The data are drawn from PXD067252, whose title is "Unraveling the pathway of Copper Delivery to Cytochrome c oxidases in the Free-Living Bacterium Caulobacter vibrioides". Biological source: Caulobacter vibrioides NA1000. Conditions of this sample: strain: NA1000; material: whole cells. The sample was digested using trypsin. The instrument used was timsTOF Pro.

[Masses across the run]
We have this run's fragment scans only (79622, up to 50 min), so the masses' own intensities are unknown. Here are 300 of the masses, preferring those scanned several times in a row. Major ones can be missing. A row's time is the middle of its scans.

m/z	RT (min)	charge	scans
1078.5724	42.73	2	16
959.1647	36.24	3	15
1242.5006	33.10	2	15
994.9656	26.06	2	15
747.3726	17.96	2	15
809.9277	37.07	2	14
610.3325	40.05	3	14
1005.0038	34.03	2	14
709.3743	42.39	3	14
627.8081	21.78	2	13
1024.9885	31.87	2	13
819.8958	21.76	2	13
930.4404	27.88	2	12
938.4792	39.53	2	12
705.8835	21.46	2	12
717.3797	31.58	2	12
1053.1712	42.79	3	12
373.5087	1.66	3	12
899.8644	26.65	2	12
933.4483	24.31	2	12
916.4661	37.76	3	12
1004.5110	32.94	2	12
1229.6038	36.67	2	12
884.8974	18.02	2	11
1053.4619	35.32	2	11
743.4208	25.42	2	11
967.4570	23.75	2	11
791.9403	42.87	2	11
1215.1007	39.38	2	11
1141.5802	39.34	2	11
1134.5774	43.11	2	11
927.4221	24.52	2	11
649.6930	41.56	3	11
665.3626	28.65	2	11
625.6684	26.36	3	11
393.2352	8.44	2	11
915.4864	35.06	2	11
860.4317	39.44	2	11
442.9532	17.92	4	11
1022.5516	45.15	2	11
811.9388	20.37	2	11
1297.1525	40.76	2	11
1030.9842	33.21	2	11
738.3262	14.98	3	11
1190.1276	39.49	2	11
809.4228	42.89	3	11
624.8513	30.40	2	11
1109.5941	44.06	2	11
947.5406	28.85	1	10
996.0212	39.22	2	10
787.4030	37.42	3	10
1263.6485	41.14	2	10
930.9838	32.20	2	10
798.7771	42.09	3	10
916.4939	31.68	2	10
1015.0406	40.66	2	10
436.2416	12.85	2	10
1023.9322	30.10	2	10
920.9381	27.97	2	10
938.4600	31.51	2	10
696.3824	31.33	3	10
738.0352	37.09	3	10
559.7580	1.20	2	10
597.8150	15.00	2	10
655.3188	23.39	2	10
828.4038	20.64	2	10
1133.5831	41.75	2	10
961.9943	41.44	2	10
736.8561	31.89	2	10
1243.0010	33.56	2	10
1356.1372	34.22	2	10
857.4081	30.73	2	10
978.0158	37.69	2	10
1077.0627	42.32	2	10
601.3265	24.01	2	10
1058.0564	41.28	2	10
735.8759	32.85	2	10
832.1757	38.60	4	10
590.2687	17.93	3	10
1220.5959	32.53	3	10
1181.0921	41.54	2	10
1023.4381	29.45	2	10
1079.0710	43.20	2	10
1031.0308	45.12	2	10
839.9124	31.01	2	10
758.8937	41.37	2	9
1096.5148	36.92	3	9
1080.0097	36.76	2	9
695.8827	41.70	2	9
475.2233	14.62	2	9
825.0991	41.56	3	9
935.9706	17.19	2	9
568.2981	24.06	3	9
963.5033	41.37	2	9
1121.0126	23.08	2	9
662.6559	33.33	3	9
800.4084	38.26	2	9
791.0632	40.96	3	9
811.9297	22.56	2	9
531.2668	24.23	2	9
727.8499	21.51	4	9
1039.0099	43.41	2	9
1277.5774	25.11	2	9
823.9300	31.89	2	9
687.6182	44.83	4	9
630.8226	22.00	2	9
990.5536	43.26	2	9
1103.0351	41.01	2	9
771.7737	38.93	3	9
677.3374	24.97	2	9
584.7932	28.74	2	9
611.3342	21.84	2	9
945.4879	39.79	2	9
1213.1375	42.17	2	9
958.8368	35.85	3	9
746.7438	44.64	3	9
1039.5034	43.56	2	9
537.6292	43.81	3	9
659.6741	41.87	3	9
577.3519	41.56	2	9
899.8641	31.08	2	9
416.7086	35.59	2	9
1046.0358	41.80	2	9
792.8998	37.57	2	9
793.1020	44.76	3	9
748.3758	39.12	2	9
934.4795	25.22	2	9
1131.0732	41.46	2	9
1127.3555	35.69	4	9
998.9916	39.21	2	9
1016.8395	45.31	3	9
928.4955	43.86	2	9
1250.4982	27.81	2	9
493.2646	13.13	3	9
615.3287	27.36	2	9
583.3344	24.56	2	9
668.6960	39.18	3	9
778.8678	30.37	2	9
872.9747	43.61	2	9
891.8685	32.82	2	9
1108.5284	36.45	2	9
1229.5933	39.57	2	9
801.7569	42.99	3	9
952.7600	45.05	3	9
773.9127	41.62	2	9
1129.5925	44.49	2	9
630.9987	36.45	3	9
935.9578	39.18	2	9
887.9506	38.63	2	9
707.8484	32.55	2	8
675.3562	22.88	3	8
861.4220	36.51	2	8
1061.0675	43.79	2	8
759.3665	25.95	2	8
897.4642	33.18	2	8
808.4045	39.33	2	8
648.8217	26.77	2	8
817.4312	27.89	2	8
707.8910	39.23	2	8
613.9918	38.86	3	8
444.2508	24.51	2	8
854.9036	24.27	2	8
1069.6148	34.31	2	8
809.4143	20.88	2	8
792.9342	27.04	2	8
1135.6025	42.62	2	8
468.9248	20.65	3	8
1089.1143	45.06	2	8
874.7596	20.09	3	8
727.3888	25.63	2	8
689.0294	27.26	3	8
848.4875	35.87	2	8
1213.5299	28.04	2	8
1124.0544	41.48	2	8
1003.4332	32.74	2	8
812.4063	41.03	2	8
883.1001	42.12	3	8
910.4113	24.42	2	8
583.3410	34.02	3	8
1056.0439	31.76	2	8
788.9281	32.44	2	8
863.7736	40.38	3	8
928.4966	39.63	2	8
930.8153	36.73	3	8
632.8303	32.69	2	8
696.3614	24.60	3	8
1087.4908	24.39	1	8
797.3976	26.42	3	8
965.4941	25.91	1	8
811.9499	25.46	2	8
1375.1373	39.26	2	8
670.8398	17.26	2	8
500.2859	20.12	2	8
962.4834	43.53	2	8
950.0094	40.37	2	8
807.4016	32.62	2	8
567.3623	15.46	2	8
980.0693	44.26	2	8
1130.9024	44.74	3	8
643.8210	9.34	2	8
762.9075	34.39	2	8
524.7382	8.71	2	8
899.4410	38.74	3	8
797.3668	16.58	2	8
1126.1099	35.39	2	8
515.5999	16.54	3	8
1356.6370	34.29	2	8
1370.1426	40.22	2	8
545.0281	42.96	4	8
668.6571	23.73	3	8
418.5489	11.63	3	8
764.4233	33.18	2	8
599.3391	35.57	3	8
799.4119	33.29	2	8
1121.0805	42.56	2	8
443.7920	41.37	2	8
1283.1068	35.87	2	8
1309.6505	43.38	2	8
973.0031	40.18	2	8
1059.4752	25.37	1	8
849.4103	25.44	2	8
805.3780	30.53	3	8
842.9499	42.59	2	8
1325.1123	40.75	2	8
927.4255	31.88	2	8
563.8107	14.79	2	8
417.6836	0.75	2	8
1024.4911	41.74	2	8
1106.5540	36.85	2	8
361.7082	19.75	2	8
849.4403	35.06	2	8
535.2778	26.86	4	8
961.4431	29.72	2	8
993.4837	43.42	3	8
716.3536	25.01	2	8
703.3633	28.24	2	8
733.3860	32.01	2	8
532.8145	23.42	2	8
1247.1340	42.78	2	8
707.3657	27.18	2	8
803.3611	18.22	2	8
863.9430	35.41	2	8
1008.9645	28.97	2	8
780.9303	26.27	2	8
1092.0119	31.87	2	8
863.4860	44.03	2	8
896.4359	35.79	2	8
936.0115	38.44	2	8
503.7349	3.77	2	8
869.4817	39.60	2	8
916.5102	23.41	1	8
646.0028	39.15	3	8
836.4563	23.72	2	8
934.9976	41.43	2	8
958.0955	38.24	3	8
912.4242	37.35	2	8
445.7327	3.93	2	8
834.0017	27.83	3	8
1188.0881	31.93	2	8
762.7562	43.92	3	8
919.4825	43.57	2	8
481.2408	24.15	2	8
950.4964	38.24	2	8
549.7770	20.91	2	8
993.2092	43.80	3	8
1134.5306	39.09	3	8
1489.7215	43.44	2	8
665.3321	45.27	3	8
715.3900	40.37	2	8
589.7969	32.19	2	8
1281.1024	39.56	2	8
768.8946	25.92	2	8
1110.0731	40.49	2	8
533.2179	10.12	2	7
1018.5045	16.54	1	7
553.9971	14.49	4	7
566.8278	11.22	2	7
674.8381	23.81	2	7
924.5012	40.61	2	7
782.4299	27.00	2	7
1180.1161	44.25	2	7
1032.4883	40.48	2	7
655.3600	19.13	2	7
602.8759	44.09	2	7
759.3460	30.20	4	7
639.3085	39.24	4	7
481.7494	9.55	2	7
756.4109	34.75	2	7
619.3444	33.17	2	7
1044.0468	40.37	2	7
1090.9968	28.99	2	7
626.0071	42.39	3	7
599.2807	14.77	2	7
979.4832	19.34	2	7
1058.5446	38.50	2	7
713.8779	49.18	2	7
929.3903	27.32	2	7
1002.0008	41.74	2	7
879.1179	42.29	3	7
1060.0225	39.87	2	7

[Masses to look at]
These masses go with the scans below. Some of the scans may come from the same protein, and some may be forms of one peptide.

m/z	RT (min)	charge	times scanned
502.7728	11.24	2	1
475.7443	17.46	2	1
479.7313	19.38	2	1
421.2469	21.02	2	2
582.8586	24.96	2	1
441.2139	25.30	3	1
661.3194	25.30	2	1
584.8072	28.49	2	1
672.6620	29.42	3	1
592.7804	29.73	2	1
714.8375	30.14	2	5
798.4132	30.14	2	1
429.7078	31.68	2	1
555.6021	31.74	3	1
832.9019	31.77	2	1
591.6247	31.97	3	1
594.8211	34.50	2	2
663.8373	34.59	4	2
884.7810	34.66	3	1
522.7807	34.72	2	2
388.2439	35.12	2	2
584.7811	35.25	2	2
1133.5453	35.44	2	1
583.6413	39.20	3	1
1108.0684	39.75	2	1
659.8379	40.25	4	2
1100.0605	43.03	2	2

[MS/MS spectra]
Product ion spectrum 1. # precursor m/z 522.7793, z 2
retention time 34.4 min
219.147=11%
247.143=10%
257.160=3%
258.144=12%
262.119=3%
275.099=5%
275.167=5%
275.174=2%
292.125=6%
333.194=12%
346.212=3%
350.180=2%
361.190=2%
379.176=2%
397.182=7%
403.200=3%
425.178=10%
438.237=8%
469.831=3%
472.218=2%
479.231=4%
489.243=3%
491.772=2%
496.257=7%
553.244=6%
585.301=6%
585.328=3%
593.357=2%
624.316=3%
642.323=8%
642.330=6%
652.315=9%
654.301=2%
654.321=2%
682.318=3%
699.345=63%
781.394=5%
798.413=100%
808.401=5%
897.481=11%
Likeliest peptide: FVVGGFYQK (confidence 99%)
What each peak is: a2 219.15 | b2 247.14 | y2-H2O 257.16 | y2-NH3 258.14 | int. GGF 262.12 | y2 275.17 | b3 346.21 | y6^2 350.18 | int. GGFY 425.18 | y3 438.24 | y4 585.30 | y5 642.32 | y6-NH3 682.32 | y6 699.35 | y7-NH3 781.39 | y7 798.41 | y8 897.48

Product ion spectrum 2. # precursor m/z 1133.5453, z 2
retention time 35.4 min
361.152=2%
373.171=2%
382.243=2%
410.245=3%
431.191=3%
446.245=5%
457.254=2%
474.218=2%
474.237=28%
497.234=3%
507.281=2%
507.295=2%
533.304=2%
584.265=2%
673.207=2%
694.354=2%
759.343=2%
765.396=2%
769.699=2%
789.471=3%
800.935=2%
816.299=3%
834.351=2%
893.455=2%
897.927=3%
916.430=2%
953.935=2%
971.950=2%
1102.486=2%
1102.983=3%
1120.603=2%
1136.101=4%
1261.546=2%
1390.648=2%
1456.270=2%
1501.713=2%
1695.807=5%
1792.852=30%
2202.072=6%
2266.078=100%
Likeliest peptide: AALAM[Oxidation]PPPAGLTGEGAYYDAASR (confidence 90%)
What each peak is: a5 446.25 | b5 474.24 | b6-CH4SO 507.30 | b8 765.40 | b10 893.46 | y8 916.43 | y10 1102.49 | y15 1501.71 | y17 1695.81 | y18 1792.85 | precursor 2266.08

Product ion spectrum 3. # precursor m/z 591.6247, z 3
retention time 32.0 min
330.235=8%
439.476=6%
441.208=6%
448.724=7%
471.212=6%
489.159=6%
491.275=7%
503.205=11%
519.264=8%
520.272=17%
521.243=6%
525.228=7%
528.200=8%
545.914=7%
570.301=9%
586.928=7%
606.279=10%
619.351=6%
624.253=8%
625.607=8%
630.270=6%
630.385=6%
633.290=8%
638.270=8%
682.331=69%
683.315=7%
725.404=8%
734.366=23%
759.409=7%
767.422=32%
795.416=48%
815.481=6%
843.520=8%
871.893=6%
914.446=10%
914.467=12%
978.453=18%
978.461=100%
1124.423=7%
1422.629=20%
Likeliest peptide: RFGSAYIPM[Oxidation]DETLTR (confidence 90%)
What each peak is: y7^2 441.21 | a5 491.28 | b5 519.26 | int. YIPM[Oxidation] 521.24 | y5 619.35 | b11-H2O^2 633.29 | b6 682.33 | y6 734.37 | a7 767.42 | b7 795.42 | y8 978.45

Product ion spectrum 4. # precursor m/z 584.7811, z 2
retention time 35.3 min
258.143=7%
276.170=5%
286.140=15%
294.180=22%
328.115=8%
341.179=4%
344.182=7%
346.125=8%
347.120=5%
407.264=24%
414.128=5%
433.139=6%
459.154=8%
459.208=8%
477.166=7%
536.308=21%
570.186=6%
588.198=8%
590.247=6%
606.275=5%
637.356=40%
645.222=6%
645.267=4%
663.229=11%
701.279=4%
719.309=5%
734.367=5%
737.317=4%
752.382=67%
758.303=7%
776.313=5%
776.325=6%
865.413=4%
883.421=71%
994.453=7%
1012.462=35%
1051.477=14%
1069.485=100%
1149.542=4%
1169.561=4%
Likeliest peptide: VGEMDTELFK (confidence 99%)
What each peak is: a3 258.14 | y2-H2O 276.17 | b3 286.14 | y2 294.18 | int. DTE-H2O 328.12 | int. TEL 344.18 | int. DTE 346.13 | y3 407.26 | int. GEMD 433.14 | int. DTEL 459.21 | int. EMDT 477.17 | y4 536.31 | y5 637.36 | y6-H2O 734.37 | y6 752.38 | y7-H2O 865.41 | y7 883.42 | y8-H2O 994.45 | y8 1012.46 | y9-H2O 1051.48 | y9 1069.49

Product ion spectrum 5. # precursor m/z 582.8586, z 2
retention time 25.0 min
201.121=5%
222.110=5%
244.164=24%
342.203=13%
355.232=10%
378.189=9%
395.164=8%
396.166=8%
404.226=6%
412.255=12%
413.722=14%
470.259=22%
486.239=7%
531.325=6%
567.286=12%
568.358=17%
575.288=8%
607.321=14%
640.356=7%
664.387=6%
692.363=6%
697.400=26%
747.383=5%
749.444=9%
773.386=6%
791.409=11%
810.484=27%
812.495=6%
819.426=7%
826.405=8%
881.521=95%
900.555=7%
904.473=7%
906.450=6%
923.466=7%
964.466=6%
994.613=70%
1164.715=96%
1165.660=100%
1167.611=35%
Likeliest peptide: AVIAIERPAPK (confidence 99%)
What each peak is: y2 244.16 | b4 355.23 | y4 412.26 | y5 568.36 | y6 697.40 | y7 810.48 | y8 881.52 | y9 994.61 | precursor 1164.72

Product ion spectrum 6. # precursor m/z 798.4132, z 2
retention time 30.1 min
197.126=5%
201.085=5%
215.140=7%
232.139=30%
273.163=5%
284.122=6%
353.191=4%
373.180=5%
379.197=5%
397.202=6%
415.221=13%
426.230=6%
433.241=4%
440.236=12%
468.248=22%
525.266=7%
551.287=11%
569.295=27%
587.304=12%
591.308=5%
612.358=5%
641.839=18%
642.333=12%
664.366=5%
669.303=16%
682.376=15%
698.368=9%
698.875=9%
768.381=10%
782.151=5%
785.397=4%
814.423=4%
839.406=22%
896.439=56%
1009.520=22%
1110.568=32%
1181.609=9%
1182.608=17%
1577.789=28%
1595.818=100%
Likeliest peptide: EALTATLGAVNDAHGR (confidence 99%)
What each peak is: b2 201.09 | int. LT 215.14 | y2 232.14 | b4-H2O 397.20 | b4 415.22 | y4 440.24 | b5-H2O 468.25 | b6-H2O 569.30 | b6 587.30 | y12^2 591.31 | y13^2 641.84 | y6 669.30 | b7-H2O 682.38 | y14^2 698.37 | y14^2 M+1 698.88 | y7 768.38 | y8 839.41 | y9 896.44 | y10 1009.52 | y11 1110.57 | y12 1181.61 | precursor 1595.82

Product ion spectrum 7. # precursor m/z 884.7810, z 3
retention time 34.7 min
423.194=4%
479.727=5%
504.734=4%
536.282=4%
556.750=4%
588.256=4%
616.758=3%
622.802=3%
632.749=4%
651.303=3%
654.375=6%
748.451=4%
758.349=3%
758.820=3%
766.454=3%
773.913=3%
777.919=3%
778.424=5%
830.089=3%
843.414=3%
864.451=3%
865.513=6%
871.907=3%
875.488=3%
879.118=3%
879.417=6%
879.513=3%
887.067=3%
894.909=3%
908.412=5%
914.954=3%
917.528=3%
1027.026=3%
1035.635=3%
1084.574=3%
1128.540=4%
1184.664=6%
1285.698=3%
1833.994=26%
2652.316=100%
Likeliest peptide: GDLHIDM[Oxidation]HHTVEDTGIVLGQAIHK (confidence 90%)
What each peak is: b4 423.19 | b5 536.28 | b6 651.30 | b13^2 758.82 | y7 766.45 | y8 865.51 | precursor-NH3^3 879.12 | y10 1035.64 | b21^2 1128.54 | precursor 2652.32

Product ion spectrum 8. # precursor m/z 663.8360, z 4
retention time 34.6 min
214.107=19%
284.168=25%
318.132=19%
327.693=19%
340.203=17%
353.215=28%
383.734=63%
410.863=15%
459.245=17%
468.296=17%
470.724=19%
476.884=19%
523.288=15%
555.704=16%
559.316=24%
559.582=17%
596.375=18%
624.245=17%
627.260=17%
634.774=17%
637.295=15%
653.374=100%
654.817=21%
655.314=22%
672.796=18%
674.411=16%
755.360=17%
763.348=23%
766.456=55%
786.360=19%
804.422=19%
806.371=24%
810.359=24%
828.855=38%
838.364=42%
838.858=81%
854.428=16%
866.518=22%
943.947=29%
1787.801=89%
Likeliest peptide: GDLHIDM[Oxidation]HHTVEDTGIVLGQAIHK (confidence 60%)
What each peak is: y2 284.17 | y7^2 383.73 | y4 468.30 | y6 653.37 | y7 766.46 | b15-H2O^2 828.86 | b17^2 943.95 | b16 1787.80

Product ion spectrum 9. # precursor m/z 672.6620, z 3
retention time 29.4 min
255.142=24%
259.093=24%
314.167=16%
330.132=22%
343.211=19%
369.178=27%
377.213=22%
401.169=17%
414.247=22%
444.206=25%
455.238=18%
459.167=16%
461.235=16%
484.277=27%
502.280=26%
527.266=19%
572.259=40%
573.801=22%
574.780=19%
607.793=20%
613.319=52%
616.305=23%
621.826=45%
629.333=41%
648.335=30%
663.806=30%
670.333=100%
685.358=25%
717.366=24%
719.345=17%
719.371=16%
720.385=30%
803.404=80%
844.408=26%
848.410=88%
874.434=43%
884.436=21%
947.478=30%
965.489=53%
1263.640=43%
Likeliest peptide: VLAEAEAAEEEASSQSAAPR (confidence 90%)
What each peak is: y2-NH3 255.14 | int. EAE 330.13 | y3 343.21 | int. AEAE 401.17 | y4 414.25 | b5 484.28 | b6 613.32 | y6 629.33 | y8 803.40 | y9 874.43 | b9 884.44

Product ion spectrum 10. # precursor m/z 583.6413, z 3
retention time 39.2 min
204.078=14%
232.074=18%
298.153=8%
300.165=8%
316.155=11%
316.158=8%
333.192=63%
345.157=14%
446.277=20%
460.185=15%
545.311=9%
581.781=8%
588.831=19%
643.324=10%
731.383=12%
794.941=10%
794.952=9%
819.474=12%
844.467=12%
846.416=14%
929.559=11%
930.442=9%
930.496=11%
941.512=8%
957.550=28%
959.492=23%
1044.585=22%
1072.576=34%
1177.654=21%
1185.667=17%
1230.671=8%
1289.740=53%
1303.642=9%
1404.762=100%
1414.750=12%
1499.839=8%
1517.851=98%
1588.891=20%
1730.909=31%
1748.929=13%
Likeliest peptide: C[Carbamidomethyl]AIDLSNRPYLIWK (confidence 99%)
What each peak is: a2 204.08 | b2 232.07 | y2 333.19 | b3 345.16 | y3 446.28 | b4 460.19 | y8^2 545.31 | y9^2 588.83 | b11-H2O^2 643.32 | y13^2 794.94 | y6 819.47 | b8 930.44 | y8-NH3 1072.58 | y10 1289.74 | b11 1303.64 | y11 1404.76 | y12-H2O 1499.84 | y12 1517.85 | y13 1588.89

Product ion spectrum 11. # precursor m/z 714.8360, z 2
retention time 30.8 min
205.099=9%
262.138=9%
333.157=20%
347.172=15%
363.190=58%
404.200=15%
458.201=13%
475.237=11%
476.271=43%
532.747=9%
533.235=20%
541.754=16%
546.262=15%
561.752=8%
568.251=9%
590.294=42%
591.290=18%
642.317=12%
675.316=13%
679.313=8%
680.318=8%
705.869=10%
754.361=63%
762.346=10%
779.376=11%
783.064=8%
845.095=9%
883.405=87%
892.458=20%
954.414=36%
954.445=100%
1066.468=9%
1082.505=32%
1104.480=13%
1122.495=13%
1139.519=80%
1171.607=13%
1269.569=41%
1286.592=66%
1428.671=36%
Likeliest peptide: AAFGQAEYDITDK (confidence 99%)
What each peak is: int. FG 205.10 | y2 262.14 | int. FGQ 333.16 | b4 347.17 | y3 363.19 | b5-NH3 458.20 | b5 475.24 | y4 476.27 | y9-H2O^2 532.75 | y9-NH3^2 533.24 | y9^2 541.75 | b6 546.26 | y10-NH3^2 561.75 | y5 591.29 | b7 675.32 | y12^2 679.31 | y6 754.36 | y7 883.41 | y8 954.45 | b10 1066.47 | y9 1082.51 | y10-NH3 1122.50 | y10 1139.52 | y11-NH3 1269.57 | y11 1286.59 | precursor 1428.67

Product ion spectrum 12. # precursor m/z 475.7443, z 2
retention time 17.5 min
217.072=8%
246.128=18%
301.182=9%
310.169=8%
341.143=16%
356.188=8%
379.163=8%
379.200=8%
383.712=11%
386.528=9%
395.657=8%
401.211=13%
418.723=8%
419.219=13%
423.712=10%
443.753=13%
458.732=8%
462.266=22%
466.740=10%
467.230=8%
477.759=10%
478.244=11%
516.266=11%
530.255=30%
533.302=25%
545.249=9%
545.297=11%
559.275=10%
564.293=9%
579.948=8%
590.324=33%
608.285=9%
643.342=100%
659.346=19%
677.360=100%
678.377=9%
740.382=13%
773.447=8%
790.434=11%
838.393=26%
Likeliest peptide: C[Carbamidomethyl]LSGATSVR (confidence 90%)
What each peak is: a2 246.13 | y4 462.27 | precursor-NH3^2 467.23 | y5 533.30 | y6 590.32 | y7-H2O 659.35 | y7 677.36 | y8 790.43

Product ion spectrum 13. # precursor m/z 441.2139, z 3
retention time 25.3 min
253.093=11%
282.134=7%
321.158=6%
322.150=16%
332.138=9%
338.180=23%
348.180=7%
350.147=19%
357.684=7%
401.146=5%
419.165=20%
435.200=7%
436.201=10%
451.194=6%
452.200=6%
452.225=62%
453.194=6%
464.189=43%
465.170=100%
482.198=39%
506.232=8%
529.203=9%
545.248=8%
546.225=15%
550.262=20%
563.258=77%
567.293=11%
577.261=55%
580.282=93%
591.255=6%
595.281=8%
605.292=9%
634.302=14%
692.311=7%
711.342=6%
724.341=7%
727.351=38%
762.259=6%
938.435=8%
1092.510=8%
Likeliest peptide: QTHDIFQNYR (confidence 99%)
What each peak is: int. HD 253.09 | y4-NH3^2 282.13 | y2-NH3 321.16 | y2 338.18 | b3-NH3 350.15 | y3-NH3 435.20 | y3 452.23 | b4-H2O 464.19 | b4-NH3 465.17 | b4 482.20 | y4-NH3 563.26 | y4 580.28 | b5 595.28 | b6-H2O 724.34 | y5 727.35 | y7-NH3 938.44 | y8 1092.51

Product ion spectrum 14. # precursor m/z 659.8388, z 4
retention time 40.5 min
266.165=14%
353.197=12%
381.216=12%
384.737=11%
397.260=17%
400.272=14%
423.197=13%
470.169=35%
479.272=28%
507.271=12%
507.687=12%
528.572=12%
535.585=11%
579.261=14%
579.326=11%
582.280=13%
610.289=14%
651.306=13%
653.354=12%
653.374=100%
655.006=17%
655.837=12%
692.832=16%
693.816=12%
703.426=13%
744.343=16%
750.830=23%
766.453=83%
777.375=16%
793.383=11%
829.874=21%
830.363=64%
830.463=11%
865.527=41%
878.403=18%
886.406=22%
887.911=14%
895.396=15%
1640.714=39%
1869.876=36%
Against scan 7, this peptide measures about 16.00 Da lighter. Recurring here: scan 7's b4, b6, y7 and y8. Shifted by that mass, divided by the ion's charge: scan 7's b13^2 to 750.83.
Likeliest peptide: GDLHIDMHHTVEDTGIVLGQAIHK (confidence 90%)
What each peak is: y3 397.26 | b4 423.20 | b10^2 579.26 | y5-NH3 579.33 | b6 651.31 | y6 653.37 | b13^2 750.83 | y7 766.45 | b15^2 829.87 | y8 865.53 | b16^2 886.41 | b15-H2O 1640.71

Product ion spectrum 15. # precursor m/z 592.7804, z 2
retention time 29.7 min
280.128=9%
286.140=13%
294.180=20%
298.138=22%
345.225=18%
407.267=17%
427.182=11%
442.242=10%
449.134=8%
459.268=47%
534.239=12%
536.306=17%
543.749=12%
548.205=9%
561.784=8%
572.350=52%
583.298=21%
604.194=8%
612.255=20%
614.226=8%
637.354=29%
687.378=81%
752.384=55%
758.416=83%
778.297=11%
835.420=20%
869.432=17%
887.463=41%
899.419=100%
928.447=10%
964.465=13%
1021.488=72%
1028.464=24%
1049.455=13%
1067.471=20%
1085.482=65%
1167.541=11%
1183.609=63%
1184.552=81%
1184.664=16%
Compared with scan 4, this peptide measures about 16.00 Da heavier. Recurring here: that scan's b3, y2, y3, y4, y5 and y6. Shifted by that mass: scan 4's y7 to 899.42, y8 to 1028.46, y9 to 1085.48.
Likeliest peptide: VGEM[Oxidation]DTELFK (confidence 99%)
What each peak is: b3 286.14 | y2 294.18 | y3 407.27 | int. GEM[Oxidation]D 449.13 | y9-H2O^2 534.24 | y4 536.31 | b5 548.21 | y5 637.35 | y6 752.38 | b7 778.30 | y7-CH4SO 835.42 | y7 899.42 | y8-CH4SO 964.47 | y9-CH4SO 1021.49 | y8 1028.46 | y9-H2O 1067.47 | y9 1085.48 | precursor 1184.55

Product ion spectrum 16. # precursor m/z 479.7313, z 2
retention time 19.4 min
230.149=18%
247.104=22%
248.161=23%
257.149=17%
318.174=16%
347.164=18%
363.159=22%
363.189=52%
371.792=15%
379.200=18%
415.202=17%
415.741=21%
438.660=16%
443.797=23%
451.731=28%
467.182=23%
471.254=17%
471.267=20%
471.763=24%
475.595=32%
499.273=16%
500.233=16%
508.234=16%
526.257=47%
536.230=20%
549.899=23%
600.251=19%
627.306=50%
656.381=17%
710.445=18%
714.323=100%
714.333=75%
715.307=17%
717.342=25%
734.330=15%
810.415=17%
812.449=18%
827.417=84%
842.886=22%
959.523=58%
Likeliest peptide: MISTYDTK (confidence 99%)
What each peak is: y2-H2O 230.15 | y2 248.16 | y3 363.19 | b4-H2O 415.20 | int. STYD 467.18 | y4-H2O 508.23 | y4 526.26 | y5 627.31 | y6 714.33 | y7 827.42

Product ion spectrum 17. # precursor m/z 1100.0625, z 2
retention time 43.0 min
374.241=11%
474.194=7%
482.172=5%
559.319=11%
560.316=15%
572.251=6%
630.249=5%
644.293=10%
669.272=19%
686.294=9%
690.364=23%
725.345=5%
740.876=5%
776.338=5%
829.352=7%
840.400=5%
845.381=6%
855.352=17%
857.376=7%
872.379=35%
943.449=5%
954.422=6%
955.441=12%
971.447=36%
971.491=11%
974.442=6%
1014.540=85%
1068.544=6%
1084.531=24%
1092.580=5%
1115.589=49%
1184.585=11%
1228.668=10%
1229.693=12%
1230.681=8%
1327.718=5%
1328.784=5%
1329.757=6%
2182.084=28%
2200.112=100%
Likeliest peptide: VELDDNWVITPQVMGQVQK (confidence 99%)
What each peak is: y3 374.24 | y5 559.32 | b5 572.25 | b6-NH3 669.27 | b6 686.29 | y6 690.36 | b7-NH3 855.35 | b7 872.38 | a8 943.45 | b8-NH3 954.42 | b8 971.45 | y9 1014.54 | b9 1084.53 | y10 1115.59 | y11 1228.67

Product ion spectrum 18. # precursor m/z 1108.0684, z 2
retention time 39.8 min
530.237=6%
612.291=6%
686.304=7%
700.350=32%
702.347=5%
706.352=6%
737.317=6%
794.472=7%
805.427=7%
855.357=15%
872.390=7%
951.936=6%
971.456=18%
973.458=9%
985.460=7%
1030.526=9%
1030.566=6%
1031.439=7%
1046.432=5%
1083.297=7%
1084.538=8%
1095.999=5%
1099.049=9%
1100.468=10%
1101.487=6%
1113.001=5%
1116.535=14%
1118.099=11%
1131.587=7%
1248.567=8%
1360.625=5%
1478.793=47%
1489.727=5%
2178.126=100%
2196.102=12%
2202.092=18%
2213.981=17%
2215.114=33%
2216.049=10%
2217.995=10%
Compared with scan 17, this peptide measures about 16.01 Da heavier. Recurring here: scan 17's b6, b7, b8 and b9. Moved by the same mass: scan 17's y10 to 1131.59.
Likeliest peptide: VELDDNWVITPQVM[Oxidation]GQVQK (confidence 90%)
What each peak is: b6 686.30 | y6 706.35 | y7 805.43 | b7-NH3 855.36 | b7 872.39 | b8 971.46 | y9 1030.53 | b9 1084.54 | precursor-H2O^2 1099.05 | y10 1131.59 | precursor 2215.11

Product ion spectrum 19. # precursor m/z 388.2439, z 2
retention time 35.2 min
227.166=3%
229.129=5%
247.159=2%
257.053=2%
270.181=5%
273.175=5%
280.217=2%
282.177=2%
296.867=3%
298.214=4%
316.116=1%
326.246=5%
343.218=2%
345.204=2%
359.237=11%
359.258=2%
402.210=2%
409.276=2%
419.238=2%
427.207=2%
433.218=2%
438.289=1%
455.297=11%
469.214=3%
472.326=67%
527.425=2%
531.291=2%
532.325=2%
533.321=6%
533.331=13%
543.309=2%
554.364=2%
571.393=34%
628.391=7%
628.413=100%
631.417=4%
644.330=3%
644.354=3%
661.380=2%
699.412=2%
Likeliest peptide: FGVLLAR (confidence 95%)
What each peak is: y2-NH3 229.13 | int. GVL 270.18 | int. LLA 298.21 | int. VLL 326.25 | y3 359.24 | y4-NH3 455.30 | y4 472.33 | y5-NH3 554.36 | y5 571.39 | y6 628.41

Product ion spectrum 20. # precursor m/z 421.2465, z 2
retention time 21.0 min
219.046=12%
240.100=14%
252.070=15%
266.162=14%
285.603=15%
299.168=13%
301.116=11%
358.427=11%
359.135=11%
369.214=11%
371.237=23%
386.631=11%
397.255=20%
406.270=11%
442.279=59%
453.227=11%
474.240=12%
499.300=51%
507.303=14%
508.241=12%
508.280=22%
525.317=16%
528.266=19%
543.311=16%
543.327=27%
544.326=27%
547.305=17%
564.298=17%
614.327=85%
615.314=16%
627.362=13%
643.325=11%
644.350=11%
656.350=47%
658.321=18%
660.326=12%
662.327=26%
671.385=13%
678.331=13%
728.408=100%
Likeliest peptide: IGQTPLGR (confidence 98%)
What each peak is: b3 299.17 | int. TPLG 369.21 | y4 442.28 | y5-H2O 525.32 | y5 543.33 | y6 671.39 | y7 728.41

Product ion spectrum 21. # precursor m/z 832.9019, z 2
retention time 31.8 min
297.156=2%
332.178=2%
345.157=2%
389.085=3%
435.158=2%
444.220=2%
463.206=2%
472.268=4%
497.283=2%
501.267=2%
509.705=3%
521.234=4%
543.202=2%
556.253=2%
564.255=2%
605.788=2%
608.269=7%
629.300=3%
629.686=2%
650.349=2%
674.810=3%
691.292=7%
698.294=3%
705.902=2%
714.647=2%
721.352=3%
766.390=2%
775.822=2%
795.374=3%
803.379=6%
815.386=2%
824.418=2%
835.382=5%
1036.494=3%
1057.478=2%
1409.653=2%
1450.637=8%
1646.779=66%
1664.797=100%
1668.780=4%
Likeliest peptide: QKGWETVDLSGGMEK (confidence 90%)
What each peak is: b3-NH3 297.16 | y5 521.23 | y6 608.27 | b5 629.30 | y7 721.35 | y10 1036.49 | precursor 1664.80

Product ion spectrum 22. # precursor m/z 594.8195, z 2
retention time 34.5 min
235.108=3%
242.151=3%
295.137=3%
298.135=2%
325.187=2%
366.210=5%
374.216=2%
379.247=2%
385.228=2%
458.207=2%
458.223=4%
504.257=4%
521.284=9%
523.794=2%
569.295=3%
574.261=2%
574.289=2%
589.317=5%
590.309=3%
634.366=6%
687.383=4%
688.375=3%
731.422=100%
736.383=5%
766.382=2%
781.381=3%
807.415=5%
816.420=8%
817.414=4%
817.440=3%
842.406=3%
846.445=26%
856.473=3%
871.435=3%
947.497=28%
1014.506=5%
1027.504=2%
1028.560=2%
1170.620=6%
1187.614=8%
Likeliest peptide: AAVTDPLFAQR (confidence 99%)
What each peak is: b3 242.15 | b4-H2O 325.19 | y6^2 366.21 | y3 374.22 | b5 458.22 | y4-NH3 504.26 | y4 521.28 | y9^2 523.79 | y5 634.37 | y6 731.42 | y7 846.45 | y8 947.50 | b10 1014.51 | y9-H2O 1028.56

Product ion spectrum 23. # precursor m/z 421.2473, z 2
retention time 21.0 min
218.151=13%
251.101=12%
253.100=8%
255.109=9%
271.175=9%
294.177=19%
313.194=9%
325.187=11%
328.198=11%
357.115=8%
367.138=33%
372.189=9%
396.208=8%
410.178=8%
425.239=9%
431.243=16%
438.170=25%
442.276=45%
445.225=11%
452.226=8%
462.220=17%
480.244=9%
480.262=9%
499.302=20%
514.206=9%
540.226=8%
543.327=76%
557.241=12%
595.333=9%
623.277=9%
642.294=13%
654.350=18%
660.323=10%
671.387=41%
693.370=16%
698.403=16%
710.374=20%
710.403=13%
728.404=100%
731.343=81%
Same precursor as scan 20 and at about the same time. Shared peaks include that scan's y4, y5, y6 and y7.
Likeliest peptide: IGQTPLGR (confidence 99%)
What each peak is: a3 271.18 | y3-NH3 328.20 | y4 442.28 | b5-NH3 480.24 | y5 543.33 | y6-NH3 654.35 | y6 671.39 | y7-H2O 710.40 | y7 728.40

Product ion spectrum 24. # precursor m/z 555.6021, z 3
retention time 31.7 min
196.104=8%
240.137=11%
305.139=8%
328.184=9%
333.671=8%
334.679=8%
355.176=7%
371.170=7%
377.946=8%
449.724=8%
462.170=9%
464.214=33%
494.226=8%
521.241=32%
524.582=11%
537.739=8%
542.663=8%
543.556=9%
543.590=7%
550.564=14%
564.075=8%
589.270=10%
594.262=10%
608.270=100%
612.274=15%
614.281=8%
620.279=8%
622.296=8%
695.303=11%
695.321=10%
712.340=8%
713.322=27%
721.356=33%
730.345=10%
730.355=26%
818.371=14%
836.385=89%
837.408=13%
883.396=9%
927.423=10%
The same neutral mass as scan 21, in a different charge state and at about the same time. Recurring here: scan 21's y5, y6 and y7.
Likeliest peptide: QKGWETVDLSGGMEK (confidence 99%)
What each peak is: b2-NH3 240.14 | y4 464.21 | y5 521.24 | y6 608.27 | b5-NH3 612.27 | b13^2 695.32 | b6-H2O 712.34 | b6-NH3 713.32 | y7 721.36 | b6 730.36 | y8-H2O 818.37 | y8 836.39 | b8-NH3 927.42

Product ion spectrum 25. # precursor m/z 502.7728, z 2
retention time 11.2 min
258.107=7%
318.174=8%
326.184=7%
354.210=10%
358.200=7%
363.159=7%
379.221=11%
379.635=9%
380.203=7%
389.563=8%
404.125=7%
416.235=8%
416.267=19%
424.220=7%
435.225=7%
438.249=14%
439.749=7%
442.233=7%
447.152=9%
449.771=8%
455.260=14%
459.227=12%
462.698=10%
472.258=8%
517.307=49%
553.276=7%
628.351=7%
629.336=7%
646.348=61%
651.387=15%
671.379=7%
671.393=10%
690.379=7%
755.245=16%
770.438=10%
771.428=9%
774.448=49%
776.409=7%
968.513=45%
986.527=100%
Likeliest peptide: ETKETQIR (confidence 99%)
What each peak is: y3 416.27 | y7^2 438.25 | y4 517.31 | y5 646.35 | y6 774.45

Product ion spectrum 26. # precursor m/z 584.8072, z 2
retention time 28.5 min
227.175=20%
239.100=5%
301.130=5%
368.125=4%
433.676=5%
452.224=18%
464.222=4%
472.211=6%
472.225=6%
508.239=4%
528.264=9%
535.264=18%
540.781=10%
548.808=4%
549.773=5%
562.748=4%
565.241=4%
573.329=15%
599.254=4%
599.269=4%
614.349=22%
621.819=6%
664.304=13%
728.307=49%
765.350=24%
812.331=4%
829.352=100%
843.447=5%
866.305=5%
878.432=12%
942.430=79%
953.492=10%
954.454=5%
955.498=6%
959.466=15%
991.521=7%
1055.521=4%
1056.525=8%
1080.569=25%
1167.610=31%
Likeliest peptide: ILITEM[Oxidation]GGYR (confidence 99%)
What each peak is: b2 227.18 | y4 452.22 | y9^2 528.26 | y5-CH4SO 535.26 | y5 599.25 | y6-CH4SO 664.30 | y6 728.31 | y7-CH4SO 765.35 | y7-NH3 812.33 | y7 829.35 | y8-CH4SO 878.43 | y8 942.43 | y9-CH4SO 991.52 | y9 1055.52

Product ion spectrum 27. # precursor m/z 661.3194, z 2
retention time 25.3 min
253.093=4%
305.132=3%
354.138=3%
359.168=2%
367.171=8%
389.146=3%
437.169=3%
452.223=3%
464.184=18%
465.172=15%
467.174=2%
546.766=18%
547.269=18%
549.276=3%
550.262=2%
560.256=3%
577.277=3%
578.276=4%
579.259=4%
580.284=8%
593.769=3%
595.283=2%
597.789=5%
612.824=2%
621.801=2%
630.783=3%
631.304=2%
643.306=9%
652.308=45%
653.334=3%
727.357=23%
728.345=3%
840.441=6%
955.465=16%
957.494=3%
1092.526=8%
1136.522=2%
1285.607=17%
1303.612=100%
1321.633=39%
Same neutral mass as scan 13, at another charge and at about the same time. Recurring here: scan 13's b5, y3, y4, y5 and y8.
Likeliest peptide: QTHDIFQNYR (confidence 99%)
What each peak is: int. HD 253.09 | b3 367.17 | y3 452.22 | b4-H2O 464.18 | b4-NH3 465.17 | y8^2 546.77 | y8^2 M+1 547.27 | b5-H2O 577.28 | y4 580.28 | b5 595.28 | precursor-H2O^2 652.31 | y5 727.36 | y6 840.44 | y7 955.47 | y8 1092.53 | precursor 1321.63

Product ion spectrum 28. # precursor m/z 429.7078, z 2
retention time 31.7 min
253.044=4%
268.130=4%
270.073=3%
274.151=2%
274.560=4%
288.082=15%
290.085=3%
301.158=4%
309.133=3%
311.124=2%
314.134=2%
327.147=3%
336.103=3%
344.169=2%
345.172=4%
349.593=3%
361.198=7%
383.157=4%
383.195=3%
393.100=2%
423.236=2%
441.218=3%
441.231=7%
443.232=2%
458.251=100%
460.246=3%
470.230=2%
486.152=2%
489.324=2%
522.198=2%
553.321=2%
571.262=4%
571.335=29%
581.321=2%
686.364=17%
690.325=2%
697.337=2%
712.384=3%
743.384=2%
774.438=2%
Likeliest peptide: DGDLPWR (confidence 99%)
What each peak is: b3-H2O 270.07 | b3 288.08 | y2-NH3 344.17 | y2 361.20 | b4-H2O 383.16 | int. GDLP 383.20 | y3 458.25 | y4-H2O 553.32 | y4 571.34 | y5 686.36 | y6 743.38

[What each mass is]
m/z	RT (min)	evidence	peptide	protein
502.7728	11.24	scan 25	ETKETQIR	hisB
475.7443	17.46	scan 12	C[Carbamidomethyl]LSGATSVR	Cyclase homology domain protein (A0A0H3C870)
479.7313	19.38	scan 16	MISTYDTK	Uncharacterized protein (A0A0H3ICY1)
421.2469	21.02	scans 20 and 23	IGQTPLGR	D-xylose 1-dehydrogenase (A0A0H3CAJ4)
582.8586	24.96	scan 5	AVIAIERPAPK	Cyclase homology domain protein (A0A0H3C870)
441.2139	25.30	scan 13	QTHDIFQNYR	TonB-dependent receptor (A0A0H3CB54)
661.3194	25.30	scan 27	QTHDIFQNYR	TonB-dependent receptor (A0A0H3CB54)
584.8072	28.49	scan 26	ILITEM[Oxidation]GGYR	cenR
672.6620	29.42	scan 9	VLAEAEAAEEEASSQSAAPR	LysR family transcriptional regulator (A0A258D6K6)
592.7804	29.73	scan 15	VGEM[Oxidation]DTELFK	hisB
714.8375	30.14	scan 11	AAFGQAEYDITDK	TonB-dependent receptor (A0A0H3CB54)
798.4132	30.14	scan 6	EALTATLGAVNDAHGR	D-xylose 1-dehydrogenase (A0A0H3CAJ4)
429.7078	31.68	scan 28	DGDLPWR	Dihydrofolate reductase (A0A0H3C9U0)
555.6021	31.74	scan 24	QKGWETVDLSGGMEK	TonB-dependent receptor (A0A0H3CB54)
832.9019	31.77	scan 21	QKGWETVDLSGGMEK	TonB-dependent receptor (A0A0H3CB54)
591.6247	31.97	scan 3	RFGSAYIPM[Oxidation]DETLTR	hisB
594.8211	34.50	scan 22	AAVTDPLFAQR	Uncharacterized protein (A0A0H3ICY1)
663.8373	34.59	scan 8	GDLHIDM[Oxidation]HHTVEDTGIVLGQAIHK (uncertain)	hisB, if the peptide is right
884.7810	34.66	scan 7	GDLHIDM[Oxidation]HHTVEDTGIVLGQAIHK	hisB
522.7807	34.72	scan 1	FVVGGFYQK	TonB-dependent receptor (A0A0H3CB54)
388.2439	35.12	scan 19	FGVLLAR	cenR
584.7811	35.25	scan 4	VGEMDTELFK	hisB
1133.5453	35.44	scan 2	AALAM[Oxidation]PPPAGLTGEGAYYDAASR	Cyclase homology domain protein (A0A0H3C870)
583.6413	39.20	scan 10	C[Carbamidomethyl]AIDLSNRPYLIWK	hisB
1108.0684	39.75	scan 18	VELDDNWVITPQVM[Oxidation]GQVQK	TonB-dependent receptor (A0A0H3CB54)
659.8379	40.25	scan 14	GDLHIDMHHTVEDTGIVLGQAIHK	hisB
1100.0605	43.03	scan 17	VELDDNWVITPQVMGQVQK	TonB-dependent receptor (A0A0H3CB54)

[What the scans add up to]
- Scans 1, 11, 13, 17, 18, 21, 24 and 27: 5 peptides of TonB-dependent receptor (CCNA_03227, A0A0H3CB54). These scans cover residues 270-288, 404-422, 452-464 and 730-744 of its 796 residues.
- Scans 2, 5 and 12: 3 peptides of Cyclase homology domain protein (CCNA_01481, A0A0H3C870). These scans cover residues 136-158, 307-315 and 383-393 of its 581 residues.
- Scans 3, 4, 7, 10, 14, 15 and 25: 5 peptides of Imidazoleglycerol-phosphate dehydratase (hisB, B8GW12). These scans cover residues 10-17, 58-81, 91-119 and 127-136 of its 196 residues. Scan 8 may belong here too.
- Scans 6, 20 and 23: 2 peptides of D-xylose 1-dehydrogenase (CCNA_01885, A0A0H3CAJ4). These scans cover residues 75-90 and 213-220 of its 258 residues.
- Scans 16 and 22: 2 peptides of Uncharacterized protein (CCNA_03888, A0A0H3ICY1). These scans cover residues 1-8 and 31-41 of its 119 residues.
- Scans 19 and 26: 2 peptides of Two-component response regulator cenR (cenR, A0A0H3CEJ4). These scans cover residues 110-116 and 216-225 of its 228 residues.